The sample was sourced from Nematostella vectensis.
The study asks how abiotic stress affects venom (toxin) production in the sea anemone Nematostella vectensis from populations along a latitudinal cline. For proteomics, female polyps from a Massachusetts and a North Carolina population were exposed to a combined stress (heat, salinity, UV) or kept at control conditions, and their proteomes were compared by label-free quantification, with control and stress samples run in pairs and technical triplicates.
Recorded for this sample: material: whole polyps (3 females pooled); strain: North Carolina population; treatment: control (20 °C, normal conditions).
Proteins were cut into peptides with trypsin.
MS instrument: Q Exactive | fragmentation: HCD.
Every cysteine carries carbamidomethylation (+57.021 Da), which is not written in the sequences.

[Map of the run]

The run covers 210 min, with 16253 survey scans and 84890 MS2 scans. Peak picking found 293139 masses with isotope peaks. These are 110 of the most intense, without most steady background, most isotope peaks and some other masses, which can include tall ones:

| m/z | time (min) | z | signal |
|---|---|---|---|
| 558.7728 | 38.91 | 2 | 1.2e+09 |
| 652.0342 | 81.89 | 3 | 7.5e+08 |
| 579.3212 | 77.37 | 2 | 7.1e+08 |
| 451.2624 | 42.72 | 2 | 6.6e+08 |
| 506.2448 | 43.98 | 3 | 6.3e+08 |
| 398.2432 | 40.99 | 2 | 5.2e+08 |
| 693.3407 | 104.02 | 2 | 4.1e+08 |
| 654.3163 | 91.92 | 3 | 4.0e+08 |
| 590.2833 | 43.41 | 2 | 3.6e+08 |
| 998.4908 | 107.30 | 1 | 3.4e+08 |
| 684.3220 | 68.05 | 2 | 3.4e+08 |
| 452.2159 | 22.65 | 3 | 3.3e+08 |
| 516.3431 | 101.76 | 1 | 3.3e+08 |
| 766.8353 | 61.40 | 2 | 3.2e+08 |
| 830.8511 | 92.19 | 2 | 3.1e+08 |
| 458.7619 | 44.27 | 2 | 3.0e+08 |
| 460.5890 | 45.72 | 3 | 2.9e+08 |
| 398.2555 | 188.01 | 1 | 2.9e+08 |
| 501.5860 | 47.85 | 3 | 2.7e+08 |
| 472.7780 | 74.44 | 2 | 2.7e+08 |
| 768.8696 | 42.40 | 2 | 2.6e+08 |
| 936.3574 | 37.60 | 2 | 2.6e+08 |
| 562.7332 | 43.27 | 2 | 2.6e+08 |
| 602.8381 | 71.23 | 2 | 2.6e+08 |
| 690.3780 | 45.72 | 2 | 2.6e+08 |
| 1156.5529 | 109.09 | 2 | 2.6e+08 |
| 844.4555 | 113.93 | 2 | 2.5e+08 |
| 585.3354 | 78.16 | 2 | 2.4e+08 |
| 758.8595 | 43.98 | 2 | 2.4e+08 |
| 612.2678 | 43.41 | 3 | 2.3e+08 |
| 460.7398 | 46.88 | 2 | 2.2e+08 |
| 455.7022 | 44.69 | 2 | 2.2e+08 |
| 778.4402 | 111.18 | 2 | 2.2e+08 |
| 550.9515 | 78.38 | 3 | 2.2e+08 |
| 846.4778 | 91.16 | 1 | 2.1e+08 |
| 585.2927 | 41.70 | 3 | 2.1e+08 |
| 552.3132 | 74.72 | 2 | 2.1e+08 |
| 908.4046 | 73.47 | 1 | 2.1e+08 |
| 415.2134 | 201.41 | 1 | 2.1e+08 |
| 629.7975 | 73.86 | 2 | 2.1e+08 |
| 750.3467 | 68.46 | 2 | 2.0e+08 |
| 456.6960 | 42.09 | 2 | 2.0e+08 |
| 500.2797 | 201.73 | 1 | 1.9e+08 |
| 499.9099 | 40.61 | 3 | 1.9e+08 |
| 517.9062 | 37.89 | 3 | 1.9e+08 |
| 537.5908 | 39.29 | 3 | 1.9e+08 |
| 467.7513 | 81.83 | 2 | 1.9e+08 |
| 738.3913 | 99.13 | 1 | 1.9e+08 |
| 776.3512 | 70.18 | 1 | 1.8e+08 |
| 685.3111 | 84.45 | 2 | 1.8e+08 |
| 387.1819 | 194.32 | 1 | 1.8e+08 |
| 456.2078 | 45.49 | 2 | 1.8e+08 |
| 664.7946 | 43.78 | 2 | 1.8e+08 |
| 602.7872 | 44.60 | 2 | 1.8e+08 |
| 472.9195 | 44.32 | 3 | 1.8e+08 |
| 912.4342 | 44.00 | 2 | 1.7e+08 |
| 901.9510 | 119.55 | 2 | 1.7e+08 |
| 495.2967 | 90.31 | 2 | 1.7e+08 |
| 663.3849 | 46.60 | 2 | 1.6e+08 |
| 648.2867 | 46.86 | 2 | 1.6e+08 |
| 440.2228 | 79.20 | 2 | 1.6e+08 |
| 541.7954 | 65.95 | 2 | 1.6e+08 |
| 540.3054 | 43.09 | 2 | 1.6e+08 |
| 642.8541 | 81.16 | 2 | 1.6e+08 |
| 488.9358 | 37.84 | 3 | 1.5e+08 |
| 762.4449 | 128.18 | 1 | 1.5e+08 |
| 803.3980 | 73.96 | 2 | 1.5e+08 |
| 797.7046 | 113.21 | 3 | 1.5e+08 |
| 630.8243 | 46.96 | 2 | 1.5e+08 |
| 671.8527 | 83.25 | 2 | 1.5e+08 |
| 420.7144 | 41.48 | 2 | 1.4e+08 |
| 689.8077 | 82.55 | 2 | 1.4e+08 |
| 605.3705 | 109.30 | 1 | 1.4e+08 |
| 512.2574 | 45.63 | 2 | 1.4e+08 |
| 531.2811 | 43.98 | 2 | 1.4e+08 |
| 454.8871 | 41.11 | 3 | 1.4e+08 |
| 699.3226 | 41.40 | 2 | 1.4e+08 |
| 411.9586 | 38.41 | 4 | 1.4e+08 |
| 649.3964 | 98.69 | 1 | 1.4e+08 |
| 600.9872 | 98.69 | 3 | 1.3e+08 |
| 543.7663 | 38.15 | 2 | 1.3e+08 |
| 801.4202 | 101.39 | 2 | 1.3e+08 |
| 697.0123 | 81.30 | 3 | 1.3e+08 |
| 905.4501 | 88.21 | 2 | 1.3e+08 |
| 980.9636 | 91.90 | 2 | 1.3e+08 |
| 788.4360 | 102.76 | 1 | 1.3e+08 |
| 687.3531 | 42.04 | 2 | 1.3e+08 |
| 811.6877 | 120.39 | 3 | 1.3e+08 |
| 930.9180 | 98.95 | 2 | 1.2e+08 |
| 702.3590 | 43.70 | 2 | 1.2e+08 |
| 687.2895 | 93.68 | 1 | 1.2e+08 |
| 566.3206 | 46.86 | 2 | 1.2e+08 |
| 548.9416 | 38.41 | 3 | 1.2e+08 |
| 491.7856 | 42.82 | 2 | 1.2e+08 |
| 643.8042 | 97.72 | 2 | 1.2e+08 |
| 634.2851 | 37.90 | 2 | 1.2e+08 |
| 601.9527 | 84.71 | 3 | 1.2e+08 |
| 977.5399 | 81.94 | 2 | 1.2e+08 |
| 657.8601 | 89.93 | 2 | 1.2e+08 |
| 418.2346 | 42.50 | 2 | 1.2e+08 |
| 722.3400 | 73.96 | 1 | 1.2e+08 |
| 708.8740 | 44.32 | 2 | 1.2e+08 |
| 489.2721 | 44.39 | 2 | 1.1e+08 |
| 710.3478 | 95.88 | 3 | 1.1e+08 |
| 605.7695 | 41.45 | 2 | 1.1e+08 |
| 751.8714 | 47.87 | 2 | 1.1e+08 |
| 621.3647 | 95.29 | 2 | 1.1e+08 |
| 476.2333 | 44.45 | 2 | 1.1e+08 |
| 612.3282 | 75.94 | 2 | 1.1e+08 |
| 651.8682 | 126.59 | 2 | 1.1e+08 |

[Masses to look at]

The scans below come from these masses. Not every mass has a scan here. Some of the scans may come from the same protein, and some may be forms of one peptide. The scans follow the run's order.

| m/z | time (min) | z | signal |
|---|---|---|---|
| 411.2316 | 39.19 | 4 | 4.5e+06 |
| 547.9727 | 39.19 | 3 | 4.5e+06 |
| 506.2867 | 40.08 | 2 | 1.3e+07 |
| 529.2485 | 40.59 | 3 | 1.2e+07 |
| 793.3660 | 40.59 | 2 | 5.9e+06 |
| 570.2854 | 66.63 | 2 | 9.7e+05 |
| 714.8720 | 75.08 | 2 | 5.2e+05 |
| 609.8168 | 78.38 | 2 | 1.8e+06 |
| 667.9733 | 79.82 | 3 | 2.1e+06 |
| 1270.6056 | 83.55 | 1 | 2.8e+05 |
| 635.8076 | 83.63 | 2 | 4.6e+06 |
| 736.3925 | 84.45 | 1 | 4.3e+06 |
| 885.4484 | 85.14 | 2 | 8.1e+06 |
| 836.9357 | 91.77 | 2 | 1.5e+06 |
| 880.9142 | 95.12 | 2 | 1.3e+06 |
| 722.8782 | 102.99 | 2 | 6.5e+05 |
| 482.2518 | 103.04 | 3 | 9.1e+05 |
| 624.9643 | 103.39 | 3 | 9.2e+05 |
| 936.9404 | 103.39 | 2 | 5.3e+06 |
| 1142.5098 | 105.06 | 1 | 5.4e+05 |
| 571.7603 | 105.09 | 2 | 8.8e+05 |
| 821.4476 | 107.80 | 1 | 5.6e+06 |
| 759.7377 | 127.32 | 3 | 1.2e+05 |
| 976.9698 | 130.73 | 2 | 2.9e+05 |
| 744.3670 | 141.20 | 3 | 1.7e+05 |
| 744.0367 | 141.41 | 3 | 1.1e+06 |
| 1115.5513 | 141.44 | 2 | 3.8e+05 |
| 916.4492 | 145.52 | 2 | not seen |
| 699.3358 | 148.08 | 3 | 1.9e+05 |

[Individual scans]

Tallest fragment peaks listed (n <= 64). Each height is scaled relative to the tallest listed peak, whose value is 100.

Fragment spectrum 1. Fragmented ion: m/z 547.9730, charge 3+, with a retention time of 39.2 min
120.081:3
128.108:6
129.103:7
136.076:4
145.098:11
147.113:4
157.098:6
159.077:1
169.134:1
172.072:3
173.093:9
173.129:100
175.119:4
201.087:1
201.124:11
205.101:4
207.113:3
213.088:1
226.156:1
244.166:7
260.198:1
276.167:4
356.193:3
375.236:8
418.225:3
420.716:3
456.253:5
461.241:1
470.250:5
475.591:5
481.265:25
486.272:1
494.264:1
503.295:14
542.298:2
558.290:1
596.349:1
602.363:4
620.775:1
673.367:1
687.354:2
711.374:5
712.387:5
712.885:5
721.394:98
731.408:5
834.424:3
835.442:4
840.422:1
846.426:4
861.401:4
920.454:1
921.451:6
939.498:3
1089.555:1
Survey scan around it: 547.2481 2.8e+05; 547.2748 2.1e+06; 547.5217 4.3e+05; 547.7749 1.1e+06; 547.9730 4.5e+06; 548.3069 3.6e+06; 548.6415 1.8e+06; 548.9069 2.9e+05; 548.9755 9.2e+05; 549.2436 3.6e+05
Proposed peptide: SIPVRKDDEVQVTR - almost certain, 99%
Source protein: KOW domain-containing protein (NEMVEDRAFT_v1g236320, A7RGT2)
Matched peaks:
y1	175.12
y2	276.17
y3	375.24
y4	503.30
y5	602.36
y6	731.41
y7	846.43
y9	1089.56
y12^2	721.39
y12^3	481.27
b2	201.12
b8^2	456.25
y4-NH3	486.27
y12-H2O^2	712.39
y12-NH3^2	712.89
a2	173.13
p-NH3^3	542.30
internal-PVRKD	596.35

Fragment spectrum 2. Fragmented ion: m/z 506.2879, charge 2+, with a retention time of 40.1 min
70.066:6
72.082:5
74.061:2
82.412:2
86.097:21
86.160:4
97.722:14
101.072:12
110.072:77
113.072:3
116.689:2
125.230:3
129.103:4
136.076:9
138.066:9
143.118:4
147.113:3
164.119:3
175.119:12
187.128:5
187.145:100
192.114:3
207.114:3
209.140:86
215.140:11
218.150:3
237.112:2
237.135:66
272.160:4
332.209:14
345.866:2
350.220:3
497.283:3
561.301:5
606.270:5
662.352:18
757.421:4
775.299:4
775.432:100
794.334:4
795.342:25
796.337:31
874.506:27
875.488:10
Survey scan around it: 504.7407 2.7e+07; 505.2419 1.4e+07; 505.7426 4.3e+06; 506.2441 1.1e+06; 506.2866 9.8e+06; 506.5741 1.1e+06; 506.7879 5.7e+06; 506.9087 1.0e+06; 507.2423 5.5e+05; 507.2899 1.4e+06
Proposed peptide: HVLTSLGER - almost certain, 99%
Source protein: EF-hand domain-containing protein (NEMVEDRAFT_v1g106088, A7S688)
Matched peaks:
y1	175.12
y5	561.30
y6	662.35
y7	775.43
y8	874.51
b2	237.14
b3	350.22
y7-H2O	757.42
b3-H2O	332.21
a2	209.14
p-H2O^2	497.28
internal-LT-CO	187.15
internal-LT	215.14
V immonium	72.08
T immonium	74.06
L/I immonium	86.10
H immonium	110.07

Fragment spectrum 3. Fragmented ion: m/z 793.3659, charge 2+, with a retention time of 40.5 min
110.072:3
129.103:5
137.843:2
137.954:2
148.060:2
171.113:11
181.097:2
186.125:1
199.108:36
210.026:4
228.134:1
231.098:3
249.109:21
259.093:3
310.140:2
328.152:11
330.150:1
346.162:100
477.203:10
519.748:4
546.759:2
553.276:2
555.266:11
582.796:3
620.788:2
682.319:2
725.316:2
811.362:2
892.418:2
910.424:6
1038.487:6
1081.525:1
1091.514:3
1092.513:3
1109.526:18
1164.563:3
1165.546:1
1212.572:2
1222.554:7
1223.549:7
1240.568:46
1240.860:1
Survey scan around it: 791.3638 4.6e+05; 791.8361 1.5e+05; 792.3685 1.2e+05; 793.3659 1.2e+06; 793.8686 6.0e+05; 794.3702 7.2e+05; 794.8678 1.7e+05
Proposed peptide: GKHTEEEVQAMPTE - almost certain, 99%
Source protein: KOW domain-containing protein (NEMVEDRAFT_v1g236320, A7RGT2)
Matched peaks:
y1	148.06
y2	249.11
y3	346.16
y4	477.20
b2	186.13
b5	553.28
b6	682.32
b7	811.36
b8	910.42
b9	1038.49
b9^2	519.75
b10	1109.53
b10^2	555.27
b11	1240.57
b11^2	620.79
y2-H2O	231.10
y3-H2O	328.15
b8-H2O	892.42
b10-H2O	1091.51
b10-NH3^2	546.76
b11-H2O	1222.55
b11-NH3	1223.55
a10	1081.53
a11	1212.57
internal-PT-CO	171.11
internal-PT-H2O	181.10
internal-PT	199.11
internal-VQ	228.13
internal-EE	259.09
internal-MPT	330.15
H immonium	110.07
b10-H2O M+1	1092.51

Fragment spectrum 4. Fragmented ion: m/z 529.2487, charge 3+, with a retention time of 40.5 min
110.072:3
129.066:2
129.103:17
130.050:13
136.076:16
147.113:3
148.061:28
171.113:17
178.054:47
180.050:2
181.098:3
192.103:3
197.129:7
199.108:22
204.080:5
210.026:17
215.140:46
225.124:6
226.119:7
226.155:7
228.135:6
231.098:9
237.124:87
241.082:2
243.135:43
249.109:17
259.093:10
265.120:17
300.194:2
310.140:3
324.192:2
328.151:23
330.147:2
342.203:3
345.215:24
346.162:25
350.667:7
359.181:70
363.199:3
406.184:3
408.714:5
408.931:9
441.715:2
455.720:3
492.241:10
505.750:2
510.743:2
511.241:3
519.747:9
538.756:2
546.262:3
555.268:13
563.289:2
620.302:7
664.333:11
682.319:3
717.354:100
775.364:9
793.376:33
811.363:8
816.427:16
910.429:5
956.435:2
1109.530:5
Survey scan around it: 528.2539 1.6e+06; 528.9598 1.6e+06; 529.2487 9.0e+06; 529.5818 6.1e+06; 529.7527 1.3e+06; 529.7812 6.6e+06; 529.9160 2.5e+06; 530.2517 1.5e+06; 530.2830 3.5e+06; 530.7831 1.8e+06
Same neutral mass as scan 3, in a different charge state and at about the same time. Shared peaks include scan 3's b7, b8, b9^2, b10, b10^2, y1, y2 and y3.
Proposed peptide: GKHTEEEVQAMPTE - almost certain, 99%
Source protein: KOW domain-containing protein (NEMVEDRAFT_v1g236320, A7RGT2)
Matched peaks:
y1	148.06
y2	249.11
y3	346.16
y7	775.36
b6	682.32
b7	811.36
b7^2	406.18
b8	910.43
b8^2	455.72
b9^2	519.75
b10	1109.53
b10^2	555.27
y1-H2O	130.05
y2-H2O	231.10
y3-H2O	328.15
b9-H2O^2	510.74
b9-NH3^2	511.24
b10-H2O^2	546.26
internal-MPT	330.15
H immonium	110.07

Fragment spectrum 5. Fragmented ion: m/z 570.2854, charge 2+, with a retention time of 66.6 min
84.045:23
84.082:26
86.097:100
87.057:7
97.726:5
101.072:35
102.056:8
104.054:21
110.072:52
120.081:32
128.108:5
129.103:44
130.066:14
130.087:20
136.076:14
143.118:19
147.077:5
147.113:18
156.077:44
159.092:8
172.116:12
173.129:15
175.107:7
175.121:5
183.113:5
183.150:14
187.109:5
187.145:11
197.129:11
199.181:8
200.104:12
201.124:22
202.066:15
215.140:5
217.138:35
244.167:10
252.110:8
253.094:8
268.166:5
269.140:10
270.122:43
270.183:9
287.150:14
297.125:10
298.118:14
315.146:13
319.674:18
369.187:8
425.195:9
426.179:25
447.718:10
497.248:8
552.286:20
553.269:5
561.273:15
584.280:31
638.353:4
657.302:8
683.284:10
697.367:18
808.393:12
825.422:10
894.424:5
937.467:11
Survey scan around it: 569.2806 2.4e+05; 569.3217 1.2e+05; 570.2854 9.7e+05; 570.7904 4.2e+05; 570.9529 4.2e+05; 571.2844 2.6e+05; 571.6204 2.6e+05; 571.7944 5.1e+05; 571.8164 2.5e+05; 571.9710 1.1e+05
Proposed peptide: QWQISGAVNH - almost certain, 99%
Source protein: PB1 domain-containing protein (NEMVEDRAFT_v1g243127, A7S631)
Matched peaks:
y1	156.08
y2	270.12
y3	369.19
y5	497.25
y6	584.28
y7	697.37
y8	825.42
b2	315.15
y2-H2O	252.11
y2-NH3	253.09
y8-NH3	808.39
b2-NH3	298.12
b3-H2O	425.20
b3-NH3	426.18
a1	101.07
a2	287.15
p-H2O^2	561.27
internal-IS-CO	173.13
internal-IS-H2O	183.11
internal-IS	201.12
Q-NH3 immonium	84.05
L/I immonium	86.10
N immonium	87.06
H immonium	110.07
W immonium	159.09

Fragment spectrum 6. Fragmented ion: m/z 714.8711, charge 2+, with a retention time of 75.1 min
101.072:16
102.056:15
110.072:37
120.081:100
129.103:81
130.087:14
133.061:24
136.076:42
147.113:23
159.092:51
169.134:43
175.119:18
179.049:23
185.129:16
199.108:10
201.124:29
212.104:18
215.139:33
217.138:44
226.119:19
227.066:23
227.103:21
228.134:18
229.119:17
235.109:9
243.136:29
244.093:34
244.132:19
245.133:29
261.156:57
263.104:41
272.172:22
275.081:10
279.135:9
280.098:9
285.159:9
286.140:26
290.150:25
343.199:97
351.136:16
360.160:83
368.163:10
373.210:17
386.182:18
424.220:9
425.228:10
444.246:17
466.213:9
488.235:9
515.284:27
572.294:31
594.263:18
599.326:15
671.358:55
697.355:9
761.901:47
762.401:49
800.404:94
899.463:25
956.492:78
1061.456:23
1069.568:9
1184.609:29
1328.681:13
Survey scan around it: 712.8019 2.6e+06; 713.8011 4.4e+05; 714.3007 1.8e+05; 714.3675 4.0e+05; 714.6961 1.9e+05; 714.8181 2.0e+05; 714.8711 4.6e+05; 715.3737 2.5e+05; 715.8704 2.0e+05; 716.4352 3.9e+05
Proposed peptide: LMDLGVSNGAQAPR - almost certain, 99%
Source protein: procollagen-proline 4-dioxygenase (NEMVEDRAFT_v1g240032, A7RQV7)
Matched peaks:
y1	175.12
y2	272.17
y6	599.33
y8	800.40
y9	899.46
y10	956.49
y11	1069.57
y12	1184.61
b2	245.13
b3	360.16
a2	217.14
internal-GVS-H2O	226.12
internal-GVS	244.13
internal-DLG	286.14
Q immonium	101.07

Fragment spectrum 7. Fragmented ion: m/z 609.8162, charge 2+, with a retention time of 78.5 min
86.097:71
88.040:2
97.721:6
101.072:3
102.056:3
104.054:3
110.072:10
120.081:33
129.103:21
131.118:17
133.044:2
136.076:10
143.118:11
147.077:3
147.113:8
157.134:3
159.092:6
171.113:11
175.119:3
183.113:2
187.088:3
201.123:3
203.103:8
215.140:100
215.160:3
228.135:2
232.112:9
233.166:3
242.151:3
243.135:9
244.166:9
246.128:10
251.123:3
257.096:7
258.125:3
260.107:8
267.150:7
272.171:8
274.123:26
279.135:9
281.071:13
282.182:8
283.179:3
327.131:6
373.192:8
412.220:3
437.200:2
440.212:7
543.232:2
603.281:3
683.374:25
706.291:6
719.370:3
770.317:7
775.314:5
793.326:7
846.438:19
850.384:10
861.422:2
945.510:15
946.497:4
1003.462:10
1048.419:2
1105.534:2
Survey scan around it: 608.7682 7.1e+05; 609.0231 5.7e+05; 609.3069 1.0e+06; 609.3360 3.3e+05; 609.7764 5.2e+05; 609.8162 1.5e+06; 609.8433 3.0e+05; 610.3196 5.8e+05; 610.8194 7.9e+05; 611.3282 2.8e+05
Proposed peptide: ICVYPNDLPK - almost certain, 99%
Source protein: PB1 domain-containing protein (NEMVEDRAFT_v1g243127, A7S631)
Matched peaks:
y1	147.11
y2	244.17
y6	683.37
y7	846.44
y8	945.51
y9	1105.53
b2	274.12
b3	373.19
y1-H2O	129.10
a2	246.13
internal-PND	327.13
internal-PNDL	440.21
L/I immonium	86.10
D immonium	88.04
C(cam) immonium	133.04
Y immonium	136.08

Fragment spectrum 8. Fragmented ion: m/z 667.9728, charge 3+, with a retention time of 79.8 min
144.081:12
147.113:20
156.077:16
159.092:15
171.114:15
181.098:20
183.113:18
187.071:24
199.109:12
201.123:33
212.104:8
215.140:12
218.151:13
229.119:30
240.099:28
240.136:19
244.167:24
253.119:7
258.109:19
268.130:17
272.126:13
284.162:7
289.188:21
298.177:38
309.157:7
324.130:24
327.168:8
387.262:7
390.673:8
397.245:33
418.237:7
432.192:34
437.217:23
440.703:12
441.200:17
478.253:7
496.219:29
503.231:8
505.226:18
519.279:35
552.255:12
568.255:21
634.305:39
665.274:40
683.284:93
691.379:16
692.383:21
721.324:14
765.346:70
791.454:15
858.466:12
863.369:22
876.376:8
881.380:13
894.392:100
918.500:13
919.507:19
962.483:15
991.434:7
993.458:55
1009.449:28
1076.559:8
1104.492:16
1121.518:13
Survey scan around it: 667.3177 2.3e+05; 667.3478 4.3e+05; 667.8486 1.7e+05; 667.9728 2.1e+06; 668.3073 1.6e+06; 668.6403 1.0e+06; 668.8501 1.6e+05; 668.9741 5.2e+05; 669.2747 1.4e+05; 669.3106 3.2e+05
Proposed peptide: M(ox)YIYFFQPEVECETK picked at isotope +2 - about even, 40%
Source protein: Dynein heavy chain (NEMVEDRAFT_v1g79732, A7RG12), if the peptide is right
Matched peaks:
y1	147.11
y6	765.35
y7	894.39
y8	991.43
y8^2	496.22
b6	881.38
b7	1009.45
y7-H2O	876.38
b6-H2O	863.37

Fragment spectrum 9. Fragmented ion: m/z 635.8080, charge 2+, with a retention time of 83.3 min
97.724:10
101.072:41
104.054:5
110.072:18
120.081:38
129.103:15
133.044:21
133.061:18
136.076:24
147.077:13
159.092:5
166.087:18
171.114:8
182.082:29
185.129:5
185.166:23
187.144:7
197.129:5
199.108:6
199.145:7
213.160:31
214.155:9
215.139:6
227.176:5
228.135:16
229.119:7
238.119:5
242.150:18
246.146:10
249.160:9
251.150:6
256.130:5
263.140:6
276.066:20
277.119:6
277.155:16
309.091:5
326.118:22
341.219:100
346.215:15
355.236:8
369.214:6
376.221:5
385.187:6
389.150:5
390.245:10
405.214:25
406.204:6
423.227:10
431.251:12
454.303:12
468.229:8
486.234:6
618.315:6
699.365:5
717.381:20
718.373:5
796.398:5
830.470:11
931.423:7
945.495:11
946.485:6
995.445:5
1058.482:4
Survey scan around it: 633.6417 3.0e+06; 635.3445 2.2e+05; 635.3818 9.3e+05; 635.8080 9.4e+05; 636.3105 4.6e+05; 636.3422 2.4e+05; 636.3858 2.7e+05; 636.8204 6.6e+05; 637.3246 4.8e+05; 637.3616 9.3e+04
Proposed peptide: KVSSESVIDCF - highly likely, 90%
Source protein: EF-hand domain-containing protein (NEMVEDRAFT_v1g106088, A7S688)
Matched peaks:
y1	166.09
y2	326.12
b6	618.32
b7	717.38
b8	830.47
b9	945.50
b7-H2O	699.37
F immonium	120.08
C(cam) immonium	133.04

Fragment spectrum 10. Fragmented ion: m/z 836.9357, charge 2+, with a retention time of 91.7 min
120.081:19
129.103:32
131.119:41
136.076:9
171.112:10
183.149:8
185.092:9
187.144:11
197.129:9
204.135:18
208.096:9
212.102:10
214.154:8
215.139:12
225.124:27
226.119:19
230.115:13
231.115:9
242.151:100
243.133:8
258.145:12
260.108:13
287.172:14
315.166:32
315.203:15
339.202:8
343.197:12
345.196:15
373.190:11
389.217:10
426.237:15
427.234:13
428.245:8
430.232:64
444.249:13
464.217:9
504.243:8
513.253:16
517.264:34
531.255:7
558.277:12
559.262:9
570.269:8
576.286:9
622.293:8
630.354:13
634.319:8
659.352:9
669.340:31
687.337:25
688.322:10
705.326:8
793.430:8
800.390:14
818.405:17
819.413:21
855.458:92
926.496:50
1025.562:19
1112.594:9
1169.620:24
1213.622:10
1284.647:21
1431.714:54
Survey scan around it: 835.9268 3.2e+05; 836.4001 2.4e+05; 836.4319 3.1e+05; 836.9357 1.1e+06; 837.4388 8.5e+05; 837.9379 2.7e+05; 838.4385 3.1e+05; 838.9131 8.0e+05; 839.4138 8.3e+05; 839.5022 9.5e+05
Proposed peptide: LQFDGSVAPQLSPEGK - almost certain, 99%
Source protein: PB1 domain-containing protein (NEMVEDRAFT_v1g243127, A7S631)
Matched peaks:
y2	204.14
y4	430.23
y5	517.26
y6	630.35
y8	855.46
y9	926.50
y10	1025.56
y11	1112.59
y12	1169.62
y13	1284.65
y14	1431.71
b2	242.15
b3	389.22
b4	504.24
b8	818.41
y1-H2O	129.10
y3-H2O	315.17
y13-NH3^2	634.32
b2-NH3	225.12
b8-H2O	800.39
a2	214.15
internal-VA	171.11
internal-SP	185.09
internal-PQ	226.12
internal-SVA	258.15
internal-PQL	339.20
internal-PQLS	426.24
F immonium	120.08

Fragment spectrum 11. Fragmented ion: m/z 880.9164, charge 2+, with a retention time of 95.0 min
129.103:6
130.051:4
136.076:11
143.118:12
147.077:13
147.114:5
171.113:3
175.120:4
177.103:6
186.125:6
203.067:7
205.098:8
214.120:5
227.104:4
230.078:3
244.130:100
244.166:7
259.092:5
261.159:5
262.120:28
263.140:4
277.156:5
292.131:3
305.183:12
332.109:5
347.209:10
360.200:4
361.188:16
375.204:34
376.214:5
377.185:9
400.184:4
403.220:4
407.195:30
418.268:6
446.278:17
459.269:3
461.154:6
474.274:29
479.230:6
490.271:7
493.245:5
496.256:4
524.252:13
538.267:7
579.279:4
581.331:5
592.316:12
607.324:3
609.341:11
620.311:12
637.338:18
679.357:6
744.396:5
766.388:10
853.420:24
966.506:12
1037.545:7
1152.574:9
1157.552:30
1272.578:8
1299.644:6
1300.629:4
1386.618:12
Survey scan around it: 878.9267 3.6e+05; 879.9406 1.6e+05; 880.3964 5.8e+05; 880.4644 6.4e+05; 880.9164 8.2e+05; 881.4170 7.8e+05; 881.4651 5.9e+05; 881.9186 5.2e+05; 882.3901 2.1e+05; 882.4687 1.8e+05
Proposed peptide: GFGINDPNSDYYIGTK - almost certain, 99%
Source protein: PB1 domain-containing protein (NEMVEDRAFT_v1g243127, A7S631)
Matched peaks:
y1	147.11
y3	305.18
y4	418.27
y5	581.33
y6	744.40
y10	1157.55
y10^2	579.28
y11	1272.58
y12	1386.62
b2	205.10
b3	262.12
b4	375.20
y1-H2O	129.10
a2	177.10
a4	347.21
internal-GIND	400.18
Y immonium	136.08

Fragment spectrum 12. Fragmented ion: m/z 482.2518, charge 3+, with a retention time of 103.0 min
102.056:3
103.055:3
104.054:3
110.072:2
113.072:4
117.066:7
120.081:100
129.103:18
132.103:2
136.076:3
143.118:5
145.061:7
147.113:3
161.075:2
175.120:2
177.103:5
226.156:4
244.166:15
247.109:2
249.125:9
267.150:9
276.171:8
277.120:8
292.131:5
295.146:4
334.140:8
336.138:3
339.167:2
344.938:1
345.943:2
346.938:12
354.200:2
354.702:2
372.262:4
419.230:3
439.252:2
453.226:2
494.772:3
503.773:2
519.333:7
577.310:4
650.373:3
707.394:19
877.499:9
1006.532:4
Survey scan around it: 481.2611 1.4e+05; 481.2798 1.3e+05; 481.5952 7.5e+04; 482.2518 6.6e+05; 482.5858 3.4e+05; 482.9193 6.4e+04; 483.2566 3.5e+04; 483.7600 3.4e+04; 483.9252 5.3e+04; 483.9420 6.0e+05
Proposed peptide: SGFFEGIGMFKPK - almost certain, 99%
Source protein: PB1 domain-containing protein (NEMVEDRAFT_v1g243127, A7S631)
Matched peaks:
y1	147.11
y2	244.17
y3	372.26
y4	519.33
y5	650.37
y6	707.39
y6^2	354.20
y8	877.50
y8^2	439.25
y9^2	503.77
y10^2	577.31
b2	145.06
b3	292.13
y1-H2O	129.10
y2-H2O	226.16
y9-H2O^2	494.77
a2	117.07
internal-FE-CO	249.13
internal-FF-CO	267.15
internal-FK	276.17
internal-FE	277.12
internal-FF	295.15
internal-FEG	334.14
internal-GMF	336.14
E immonium	102.06
M immonium	104.05
F immonium	120.08

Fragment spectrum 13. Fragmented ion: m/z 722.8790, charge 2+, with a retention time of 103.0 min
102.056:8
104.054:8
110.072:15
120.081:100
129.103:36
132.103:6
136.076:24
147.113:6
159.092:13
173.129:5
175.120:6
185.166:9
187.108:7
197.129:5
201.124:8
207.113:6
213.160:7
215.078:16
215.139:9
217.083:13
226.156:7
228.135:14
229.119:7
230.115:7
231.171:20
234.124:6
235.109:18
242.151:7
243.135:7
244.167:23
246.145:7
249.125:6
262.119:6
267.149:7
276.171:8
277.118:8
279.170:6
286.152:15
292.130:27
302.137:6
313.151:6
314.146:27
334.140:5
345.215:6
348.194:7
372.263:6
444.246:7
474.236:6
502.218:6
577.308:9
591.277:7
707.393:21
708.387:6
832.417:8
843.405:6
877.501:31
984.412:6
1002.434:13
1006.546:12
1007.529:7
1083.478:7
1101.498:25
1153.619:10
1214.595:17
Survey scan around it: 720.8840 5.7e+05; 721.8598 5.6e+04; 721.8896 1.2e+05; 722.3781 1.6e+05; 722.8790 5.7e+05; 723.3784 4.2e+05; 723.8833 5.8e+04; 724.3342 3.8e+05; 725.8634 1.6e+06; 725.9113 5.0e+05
Same neutral mass as scan 12, in a different charge state and at about the same time. The peaks in common include that scan's b3, y1, y2, y3, y6, y8 and y10^2.
Proposed peptide: SGFFEGIGMFKPK - highly likely, 90%
Source protein: PB1 domain-containing protein (NEMVEDRAFT_v1g243127, A7S631)
Matched peaks:
y1	147.11
y2	244.17
y3	372.26
y6	707.39
y8	877.50
y9	1006.55
y10	1153.62
y10^2	577.31
b3	292.13
y1-H2O	129.10
y2-H2O	226.16
internal-GIG	228.14
internal-FEG	334.14
E immonium	102.06
M immonium	104.05
F immonium	120.08

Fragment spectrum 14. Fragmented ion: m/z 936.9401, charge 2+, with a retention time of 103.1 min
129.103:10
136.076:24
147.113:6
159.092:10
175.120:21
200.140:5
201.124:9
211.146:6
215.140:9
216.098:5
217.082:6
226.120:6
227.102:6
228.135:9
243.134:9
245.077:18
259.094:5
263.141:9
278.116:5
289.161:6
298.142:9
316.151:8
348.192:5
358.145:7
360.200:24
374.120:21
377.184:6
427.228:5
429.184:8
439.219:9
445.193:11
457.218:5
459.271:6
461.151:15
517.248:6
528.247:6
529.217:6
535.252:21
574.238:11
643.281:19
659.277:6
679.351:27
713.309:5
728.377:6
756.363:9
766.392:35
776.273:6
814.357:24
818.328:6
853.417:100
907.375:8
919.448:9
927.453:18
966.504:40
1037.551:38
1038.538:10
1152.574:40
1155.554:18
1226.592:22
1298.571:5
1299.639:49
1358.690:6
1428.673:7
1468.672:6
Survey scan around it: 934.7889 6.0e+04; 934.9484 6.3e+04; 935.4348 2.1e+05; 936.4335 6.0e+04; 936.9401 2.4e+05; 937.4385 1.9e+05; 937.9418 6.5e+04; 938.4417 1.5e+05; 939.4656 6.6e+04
Proposed peptide: LSDEEFDALSSGYVNAR - almost certain, 99%
Source protein: EF-hand domain-containing protein (NEMVEDRAFT_v1g106088, A7S688)
Matched peaks:
y1	175.12
y3	360.20
y4	459.27
y6	679.35
y7	766.39
y8	853.42
y9	966.50
y10	1037.55
y11	1152.57
y12	1299.64
y13	1428.67
b2	201.12
b3	316.15
b4	445.19
b5	574.24
b8	907.38
b3-H2O	298.14
b7-H2O	818.33
internal-DE-CO	217.08
internal-DE	245.08
internal-EE	259.09
internal-YV	263.14
internal-DEE	374.12
internal-YVN	377.18
internal-SDEE	461.15
Y immonium	136.08

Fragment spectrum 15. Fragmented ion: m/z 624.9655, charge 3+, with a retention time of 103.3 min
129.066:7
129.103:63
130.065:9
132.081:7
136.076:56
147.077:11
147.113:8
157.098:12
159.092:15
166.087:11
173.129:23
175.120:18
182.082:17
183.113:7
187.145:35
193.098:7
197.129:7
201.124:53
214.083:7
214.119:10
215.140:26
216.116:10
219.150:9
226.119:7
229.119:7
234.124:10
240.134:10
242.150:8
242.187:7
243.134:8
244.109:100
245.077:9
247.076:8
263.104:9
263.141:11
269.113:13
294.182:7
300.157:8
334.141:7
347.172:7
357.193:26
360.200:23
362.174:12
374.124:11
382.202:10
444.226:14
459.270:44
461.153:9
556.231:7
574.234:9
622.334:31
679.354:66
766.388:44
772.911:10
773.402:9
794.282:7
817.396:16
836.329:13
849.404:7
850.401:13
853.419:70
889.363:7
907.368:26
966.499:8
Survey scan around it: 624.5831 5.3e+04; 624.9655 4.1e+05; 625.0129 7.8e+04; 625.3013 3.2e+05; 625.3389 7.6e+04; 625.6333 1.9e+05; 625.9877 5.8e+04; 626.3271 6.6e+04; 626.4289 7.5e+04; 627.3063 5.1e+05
Same neutral mass as scan 14, at another charge and at about the same time. Shared peaks include that scan's b8, y1, y3, y4, y6, y7, y8 and y9.
Proposed peptide: LSDEEFDALSSGYVNAR - almost certain, 99%
Source protein: EF-hand domain-containing protein (NEMVEDRAFT_v1g106088, A7S688)
Matched peaks:
y1	175.12
y3	360.20
y4	459.27
y5	622.33
y6	679.35
y7	766.39
y8	853.42
y9	966.50
b2	201.12
b5	574.23
b7	836.33
b8	907.37
b2-H2O	183.11
b5-H2O	556.23
b8-H2O	889.36
a2	173.13
internal-VN	214.12
internal-DE	245.08
internal-FD	263.10
internal-YV	263.14
internal-DAL	300.16
internal-FDA	334.14
internal-DEE	374.12
internal-SDEE	461.15
Y immonium	136.08

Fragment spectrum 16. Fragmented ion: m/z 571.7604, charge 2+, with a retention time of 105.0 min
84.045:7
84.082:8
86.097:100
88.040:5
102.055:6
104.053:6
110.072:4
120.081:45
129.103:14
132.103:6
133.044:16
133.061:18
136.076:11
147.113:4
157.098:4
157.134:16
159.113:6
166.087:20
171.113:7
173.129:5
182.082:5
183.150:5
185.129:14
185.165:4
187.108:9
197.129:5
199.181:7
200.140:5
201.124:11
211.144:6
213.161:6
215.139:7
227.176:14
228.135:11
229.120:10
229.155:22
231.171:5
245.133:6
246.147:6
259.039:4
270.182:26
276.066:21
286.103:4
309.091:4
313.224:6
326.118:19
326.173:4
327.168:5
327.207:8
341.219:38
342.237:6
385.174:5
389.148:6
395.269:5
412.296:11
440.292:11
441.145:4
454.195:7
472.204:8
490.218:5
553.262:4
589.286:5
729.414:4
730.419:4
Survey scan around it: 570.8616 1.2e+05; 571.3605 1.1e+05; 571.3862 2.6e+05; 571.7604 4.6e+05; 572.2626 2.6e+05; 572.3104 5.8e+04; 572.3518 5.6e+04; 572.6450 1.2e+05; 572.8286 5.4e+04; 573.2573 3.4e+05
Relative to scan 9, this peptide measures about 128.10 Da lighter. Shared peaks include scan 9's y1 and y2. Moved by the same mass: that scan's b6 to 490.22 (b5 here), b7 to 589.29 (b6 here).
Proposed peptide: VSSESVIDCF - highly likely, 90%
Source protein: EF-hand domain-containing protein (NEMVEDRAFT_v1g106088, A7S688)
Matched peaks:
y1	166.09
y2	326.12
y3	441.15
b2	187.11
b5	490.22
b6	589.29
b4-H2O	385.17
b5-H2O	472.20
a2	159.11
a3	246.15
internal-IDC	389.15
E-H2O immonium	84.05
L/I immonium	86.10
D immonium	88.04
E immonium	102.06
F immonium	120.08
C(cam) immonium	133.04

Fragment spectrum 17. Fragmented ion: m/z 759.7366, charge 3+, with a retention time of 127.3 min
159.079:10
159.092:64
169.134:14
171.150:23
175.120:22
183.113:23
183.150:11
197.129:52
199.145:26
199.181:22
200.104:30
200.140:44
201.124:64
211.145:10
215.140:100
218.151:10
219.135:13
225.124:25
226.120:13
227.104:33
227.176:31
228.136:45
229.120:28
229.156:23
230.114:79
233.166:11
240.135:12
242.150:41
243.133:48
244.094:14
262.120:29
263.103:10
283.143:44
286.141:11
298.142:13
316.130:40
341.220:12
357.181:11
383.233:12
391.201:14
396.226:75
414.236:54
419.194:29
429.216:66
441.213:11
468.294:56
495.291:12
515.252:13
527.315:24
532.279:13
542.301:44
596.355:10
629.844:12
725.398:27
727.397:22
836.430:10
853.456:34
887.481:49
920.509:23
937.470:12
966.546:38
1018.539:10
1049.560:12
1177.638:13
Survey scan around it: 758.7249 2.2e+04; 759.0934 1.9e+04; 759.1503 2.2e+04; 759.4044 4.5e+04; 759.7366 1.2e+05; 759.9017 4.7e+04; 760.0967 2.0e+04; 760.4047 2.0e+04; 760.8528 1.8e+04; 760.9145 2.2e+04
Proposed peptide: ELFNPEAWLKEPTYEVLAK - highly likely, 90%
Source protein: SAP30-binding protein (NEMVEDRAFT_v1g244938, A7SFM7)
Matched peaks:
y2	218.15
y8	920.51
y9	1049.56
y10	1177.64
y15^2	887.48
b2	243.13
y2-H2O	200.14
y2-NH3	201.12
b2-H2O	225.12
a2	215.14
internal-PEA	298.14
internal-PEAWLK	725.40
W immonium	159.09

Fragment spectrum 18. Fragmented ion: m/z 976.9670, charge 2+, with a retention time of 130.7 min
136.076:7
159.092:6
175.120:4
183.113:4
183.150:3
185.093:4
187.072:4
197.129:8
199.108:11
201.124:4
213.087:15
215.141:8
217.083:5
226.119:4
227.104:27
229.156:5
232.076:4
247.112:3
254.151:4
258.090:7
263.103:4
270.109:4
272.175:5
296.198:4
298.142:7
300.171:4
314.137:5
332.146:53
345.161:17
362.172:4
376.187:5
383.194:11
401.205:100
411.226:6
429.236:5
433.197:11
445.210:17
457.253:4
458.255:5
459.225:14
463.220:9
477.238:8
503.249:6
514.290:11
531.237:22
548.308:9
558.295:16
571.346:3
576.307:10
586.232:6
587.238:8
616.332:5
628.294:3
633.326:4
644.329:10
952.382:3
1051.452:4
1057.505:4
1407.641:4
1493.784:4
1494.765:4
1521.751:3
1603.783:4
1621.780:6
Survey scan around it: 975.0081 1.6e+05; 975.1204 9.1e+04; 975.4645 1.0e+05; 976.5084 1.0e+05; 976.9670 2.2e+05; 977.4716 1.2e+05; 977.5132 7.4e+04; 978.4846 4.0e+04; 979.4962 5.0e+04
Proposed peptide: GEIDYENMVKEVLTPES - highly likely, 90%
Source protein: EF-hand domain-containing protein (NEMVEDRAFT_v1g106088, A7S688)
Matched peaks:
y3	332.15
y4	433.20
b2	187.07
b8	952.38
b9	1051.45
b12	1407.64
b14	1621.78
y2-H2O	217.08
y3-H2O	314.14
y10-NH3^2	558.30
y13-NH3	1521.75
b14-H2O	1603.78
internal-NMV	345.16
Y immonium	136.08

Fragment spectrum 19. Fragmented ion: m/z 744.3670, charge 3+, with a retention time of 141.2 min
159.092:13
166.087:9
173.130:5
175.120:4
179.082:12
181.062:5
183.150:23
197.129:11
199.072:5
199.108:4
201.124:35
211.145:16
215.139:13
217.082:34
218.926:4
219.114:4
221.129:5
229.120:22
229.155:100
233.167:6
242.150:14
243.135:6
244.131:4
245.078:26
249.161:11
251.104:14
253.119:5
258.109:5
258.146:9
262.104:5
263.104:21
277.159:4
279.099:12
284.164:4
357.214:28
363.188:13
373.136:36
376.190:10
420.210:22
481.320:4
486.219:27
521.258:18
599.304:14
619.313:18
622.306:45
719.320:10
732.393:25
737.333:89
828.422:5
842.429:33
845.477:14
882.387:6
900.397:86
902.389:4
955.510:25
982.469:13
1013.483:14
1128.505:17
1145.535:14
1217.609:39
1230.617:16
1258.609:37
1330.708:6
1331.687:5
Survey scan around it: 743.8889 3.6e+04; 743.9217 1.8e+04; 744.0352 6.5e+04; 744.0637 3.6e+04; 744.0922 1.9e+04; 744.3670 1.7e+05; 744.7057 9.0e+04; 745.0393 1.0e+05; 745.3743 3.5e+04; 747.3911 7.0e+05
Proposed peptide: DEQLLKDIFDLYDTTGSEK picked at isotope +1 - almost certain, 99%
Source protein: EF-hand domain-containing protein (NEMVEDRAFT_v1g106088, A7S688)
Matched peaks:
y3	363.19
y4	420.21
y5	521.26
y6	622.31
y7	737.33
y8	900.40
y9	1013.48
y10	1128.51
b2	245.08
b3	373.14
b4	486.22
b5	599.30
b7	842.43
b8	955.51
b10	1217.61
y2-H2O	258.15
y7-H2O	719.32
y8-H2O	882.39
a2	217.08
internal-DI-CO	201.12
internal-DI	229.12
internal-QL	242.15
internal-KD	244.13
internal-YD-CO	251.10
internal-EQ	258.11
internal-FD	263.10
internal-YD	279.10
internal-LKD	357.21
internal-DIF	376.19

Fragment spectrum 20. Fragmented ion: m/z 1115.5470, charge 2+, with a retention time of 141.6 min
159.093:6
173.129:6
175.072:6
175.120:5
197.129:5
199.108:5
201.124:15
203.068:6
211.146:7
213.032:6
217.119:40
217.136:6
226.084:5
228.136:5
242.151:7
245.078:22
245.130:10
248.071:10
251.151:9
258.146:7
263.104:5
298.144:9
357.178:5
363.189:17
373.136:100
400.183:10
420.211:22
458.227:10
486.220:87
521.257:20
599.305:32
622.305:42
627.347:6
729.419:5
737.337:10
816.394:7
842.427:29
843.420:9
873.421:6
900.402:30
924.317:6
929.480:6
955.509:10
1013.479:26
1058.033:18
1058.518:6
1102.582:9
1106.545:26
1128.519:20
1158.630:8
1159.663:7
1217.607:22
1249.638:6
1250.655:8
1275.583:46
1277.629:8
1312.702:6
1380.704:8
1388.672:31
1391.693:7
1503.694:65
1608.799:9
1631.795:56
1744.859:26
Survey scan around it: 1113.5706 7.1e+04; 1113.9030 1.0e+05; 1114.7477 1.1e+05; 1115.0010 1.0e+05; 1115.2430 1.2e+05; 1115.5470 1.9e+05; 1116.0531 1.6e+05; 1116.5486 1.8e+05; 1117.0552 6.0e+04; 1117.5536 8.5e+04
Proposed peptide: DEQLLKDIFDLYDTTGSEK - almost certain, 99%
Source protein: EF-hand domain-containing protein (NEMVEDRAFT_v1g106088, A7S688)
Matched peaks:
y3	363.19
y4	420.21
y5	521.26
y6	622.31
y7	737.34
y8	900.40
y9	1013.48
y10	1128.52
y11	1275.58
y12	1388.67
y13	1503.69
y14	1631.80
y14^2	816.39
y15	1744.86
y16^2	929.48
y18^2	1058.03
b2	245.08
b3	373.14
b4	486.22
b5	599.31
b7	842.43
b8	955.51
b9	1102.58
b10	1217.61
b13	1608.80
y2-H2O	258.15
b11-H2O	1312.70
a4	458.23
p-H2O^2	1106.55
internal-QL	242.15
internal-FD	263.10

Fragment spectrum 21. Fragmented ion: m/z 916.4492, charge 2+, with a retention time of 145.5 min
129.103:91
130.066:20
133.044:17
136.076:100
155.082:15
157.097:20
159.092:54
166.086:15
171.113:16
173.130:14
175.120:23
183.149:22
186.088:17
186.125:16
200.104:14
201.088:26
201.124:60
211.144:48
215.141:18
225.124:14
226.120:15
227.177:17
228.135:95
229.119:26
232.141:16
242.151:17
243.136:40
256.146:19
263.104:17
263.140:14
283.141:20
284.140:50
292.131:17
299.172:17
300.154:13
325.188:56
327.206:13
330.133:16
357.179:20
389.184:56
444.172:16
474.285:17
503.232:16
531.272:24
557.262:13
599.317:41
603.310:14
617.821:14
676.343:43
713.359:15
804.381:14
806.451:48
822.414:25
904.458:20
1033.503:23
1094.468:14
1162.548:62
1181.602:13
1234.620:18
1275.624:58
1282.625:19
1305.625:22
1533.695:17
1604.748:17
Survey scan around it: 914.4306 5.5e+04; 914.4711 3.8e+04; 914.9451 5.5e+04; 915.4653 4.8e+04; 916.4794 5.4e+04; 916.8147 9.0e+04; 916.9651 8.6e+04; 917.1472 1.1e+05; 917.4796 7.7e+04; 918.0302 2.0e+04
Proposed peptide: LNAEEIEEEVSDLWR - almost certain, 99%
Source protein: Dynein heavy chain (NEMVEDRAFT_v1g79732, A7RG12)
Matched peaks:
y1	175.12
y3	474.29
y5	676.34
y7	904.46
y8	1033.50
y9	1162.55
y10	1275.62
y12	1533.70
y13	1604.75
b2	228.14
b3	299.17
b5	557.26
internal-AEE	330.13
internal-NAEE	444.17
W immonium	159.09

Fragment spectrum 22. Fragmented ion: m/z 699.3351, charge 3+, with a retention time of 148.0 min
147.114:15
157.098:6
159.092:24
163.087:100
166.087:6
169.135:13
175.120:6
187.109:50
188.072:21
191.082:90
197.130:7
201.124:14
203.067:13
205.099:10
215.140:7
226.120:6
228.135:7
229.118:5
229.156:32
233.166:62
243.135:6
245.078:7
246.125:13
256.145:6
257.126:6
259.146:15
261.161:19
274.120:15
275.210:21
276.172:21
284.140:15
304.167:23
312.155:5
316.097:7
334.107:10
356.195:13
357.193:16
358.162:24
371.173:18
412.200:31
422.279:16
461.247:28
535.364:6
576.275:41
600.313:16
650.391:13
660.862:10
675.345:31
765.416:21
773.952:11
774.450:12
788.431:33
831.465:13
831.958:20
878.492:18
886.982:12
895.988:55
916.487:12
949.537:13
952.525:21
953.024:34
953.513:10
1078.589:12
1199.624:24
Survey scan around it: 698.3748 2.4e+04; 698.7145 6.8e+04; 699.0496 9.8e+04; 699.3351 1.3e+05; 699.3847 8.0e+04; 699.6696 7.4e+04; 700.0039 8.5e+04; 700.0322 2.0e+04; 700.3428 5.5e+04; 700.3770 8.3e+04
Proposed peptide: DSMFDTSLPWQLVDSAAGR - almost certain, 99%
Source protein: PB1 domain-containing protein (NEMVEDRAFT_v1g243127, A7S631)
Matched peaks:
y1	175.12
y5	461.25
y6	576.28
y7	675.35
y8	788.43
y9	916.49
y11	1199.62
y11^2	600.31
b2	203.07
b3	334.11
y4-NH3	357.19
b3-H2O	316.10
internal-PWQ	412.20
W immonium	159.09

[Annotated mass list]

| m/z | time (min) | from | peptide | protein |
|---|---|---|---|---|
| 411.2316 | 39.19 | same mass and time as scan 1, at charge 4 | SIPVRKDDEVQVTR | KOW domain-containing protein (A7RGT2) |
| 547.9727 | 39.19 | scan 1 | SIPVRKDDEVQVTR | KOW domain-containing protein (A7RGT2) |
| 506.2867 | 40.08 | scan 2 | HVLTSLGER | EF-hand domain-containing protein (A7S688) |
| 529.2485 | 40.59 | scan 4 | GKHTEEEVQAMPTE | KOW domain-containing protein (A7RGT2) |
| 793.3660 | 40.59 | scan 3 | GKHTEEEVQAMPTE | KOW domain-containing protein (A7RGT2) |
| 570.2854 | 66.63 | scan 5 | QWQISGAVNH | PB1 domain-containing protein (A7S631) |
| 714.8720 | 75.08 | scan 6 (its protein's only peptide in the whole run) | LMDLGVSNGAQAPR | procollagen-proline 4-dioxygenase (A7RQV7) (rests on one peptide) |
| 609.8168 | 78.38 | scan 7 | ICVYPNDLPK | PB1 domain-containing protein (A7S631) |
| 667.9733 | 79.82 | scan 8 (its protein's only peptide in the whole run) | M(ox)YIYFFQPEVECETK picked at isotope +2 (only a guess) | Dynein heavy chain (A7RG12), if the peptide is right (rests on one peptide) |
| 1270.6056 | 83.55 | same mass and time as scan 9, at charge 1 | KVSSESVIDCF | EF-hand domain-containing protein (A7S688) |
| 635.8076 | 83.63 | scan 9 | KVSSESVIDCF | EF-hand domain-containing protein (A7S688) |
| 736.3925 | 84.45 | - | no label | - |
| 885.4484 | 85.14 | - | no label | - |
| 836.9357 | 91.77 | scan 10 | LQFDGSVAPQLSPEGK | PB1 domain-containing protein (A7S631) |
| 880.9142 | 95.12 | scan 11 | GFGINDPNSDYYIGTK | PB1 domain-containing protein (A7S631) |
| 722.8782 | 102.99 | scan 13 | SGFFEGIGMFKPK | PB1 domain-containing protein (A7S631) |
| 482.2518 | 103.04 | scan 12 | SGFFEGIGMFKPK | PB1 domain-containing protein (A7S631) |
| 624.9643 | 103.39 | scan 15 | LSDEEFDALSSGYVNAR | EF-hand domain-containing protein (A7S688) |
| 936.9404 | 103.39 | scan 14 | LSDEEFDALSSGYVNAR | EF-hand domain-containing protein (A7S688) |
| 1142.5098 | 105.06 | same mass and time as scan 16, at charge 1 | VSSESVIDCF | EF-hand domain-containing protein (A7S688) |
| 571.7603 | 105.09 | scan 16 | VSSESVIDCF | EF-hand domain-containing protein (A7S688) |
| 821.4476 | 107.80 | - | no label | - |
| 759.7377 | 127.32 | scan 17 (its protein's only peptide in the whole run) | ELFNPEAWLKEPTYEVLAK | SAP30-binding protein (A7SFM7) (rests on one peptide) |
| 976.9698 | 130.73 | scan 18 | GEIDYENMVKEVLTPES | EF-hand domain-containing protein (A7S688) |
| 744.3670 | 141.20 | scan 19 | DEQLLKDIFDLYDTTGSEK picked at isotope +1 | EF-hand domain-containing protein (A7S688) |
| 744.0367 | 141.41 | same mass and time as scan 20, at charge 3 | DEQLLKDIFDLYDTTGSEK | EF-hand domain-containing protein (A7S688) |
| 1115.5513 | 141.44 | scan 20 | DEQLLKDIFDLYDTTGSEK | EF-hand domain-containing protein (A7S688) |
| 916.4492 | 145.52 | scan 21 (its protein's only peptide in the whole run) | LNAEEIEEEVSDLWR | Dynein heavy chain (A7RG12) (rests on one peptide) |
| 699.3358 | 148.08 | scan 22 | DSMFDTSLPWQLVDSAAGR | PB1 domain-containing protein (A7S631) |

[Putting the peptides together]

- Scans 1, 3 and 4: 2 peptides of KOW domain-containing protein (NEMVEDRAFT_v1g236320, A7RGT2). These scans cover residues 46-59 and 131-144 of its 144 residues.
- Scans 2, 9, 14, 15, 16, 18, 19 and 20: 6 peptides of EF-hand domain-containing protein (NEMVEDRAFT_v1g106088, A7S688). These scans cover residues 5-23, 79-89 and 107-149 of its 149 residues.
- Scans 5, 7, 10, 11, 12, 13 and 22: 6 peptides of PB1 domain-containing protein (NEMVEDRAFT_v1g243127, A7S631). These scans cover residues 183-192, 358-370, 414-429, 468-483, 514-532 and 826-835 of its 1090 residues.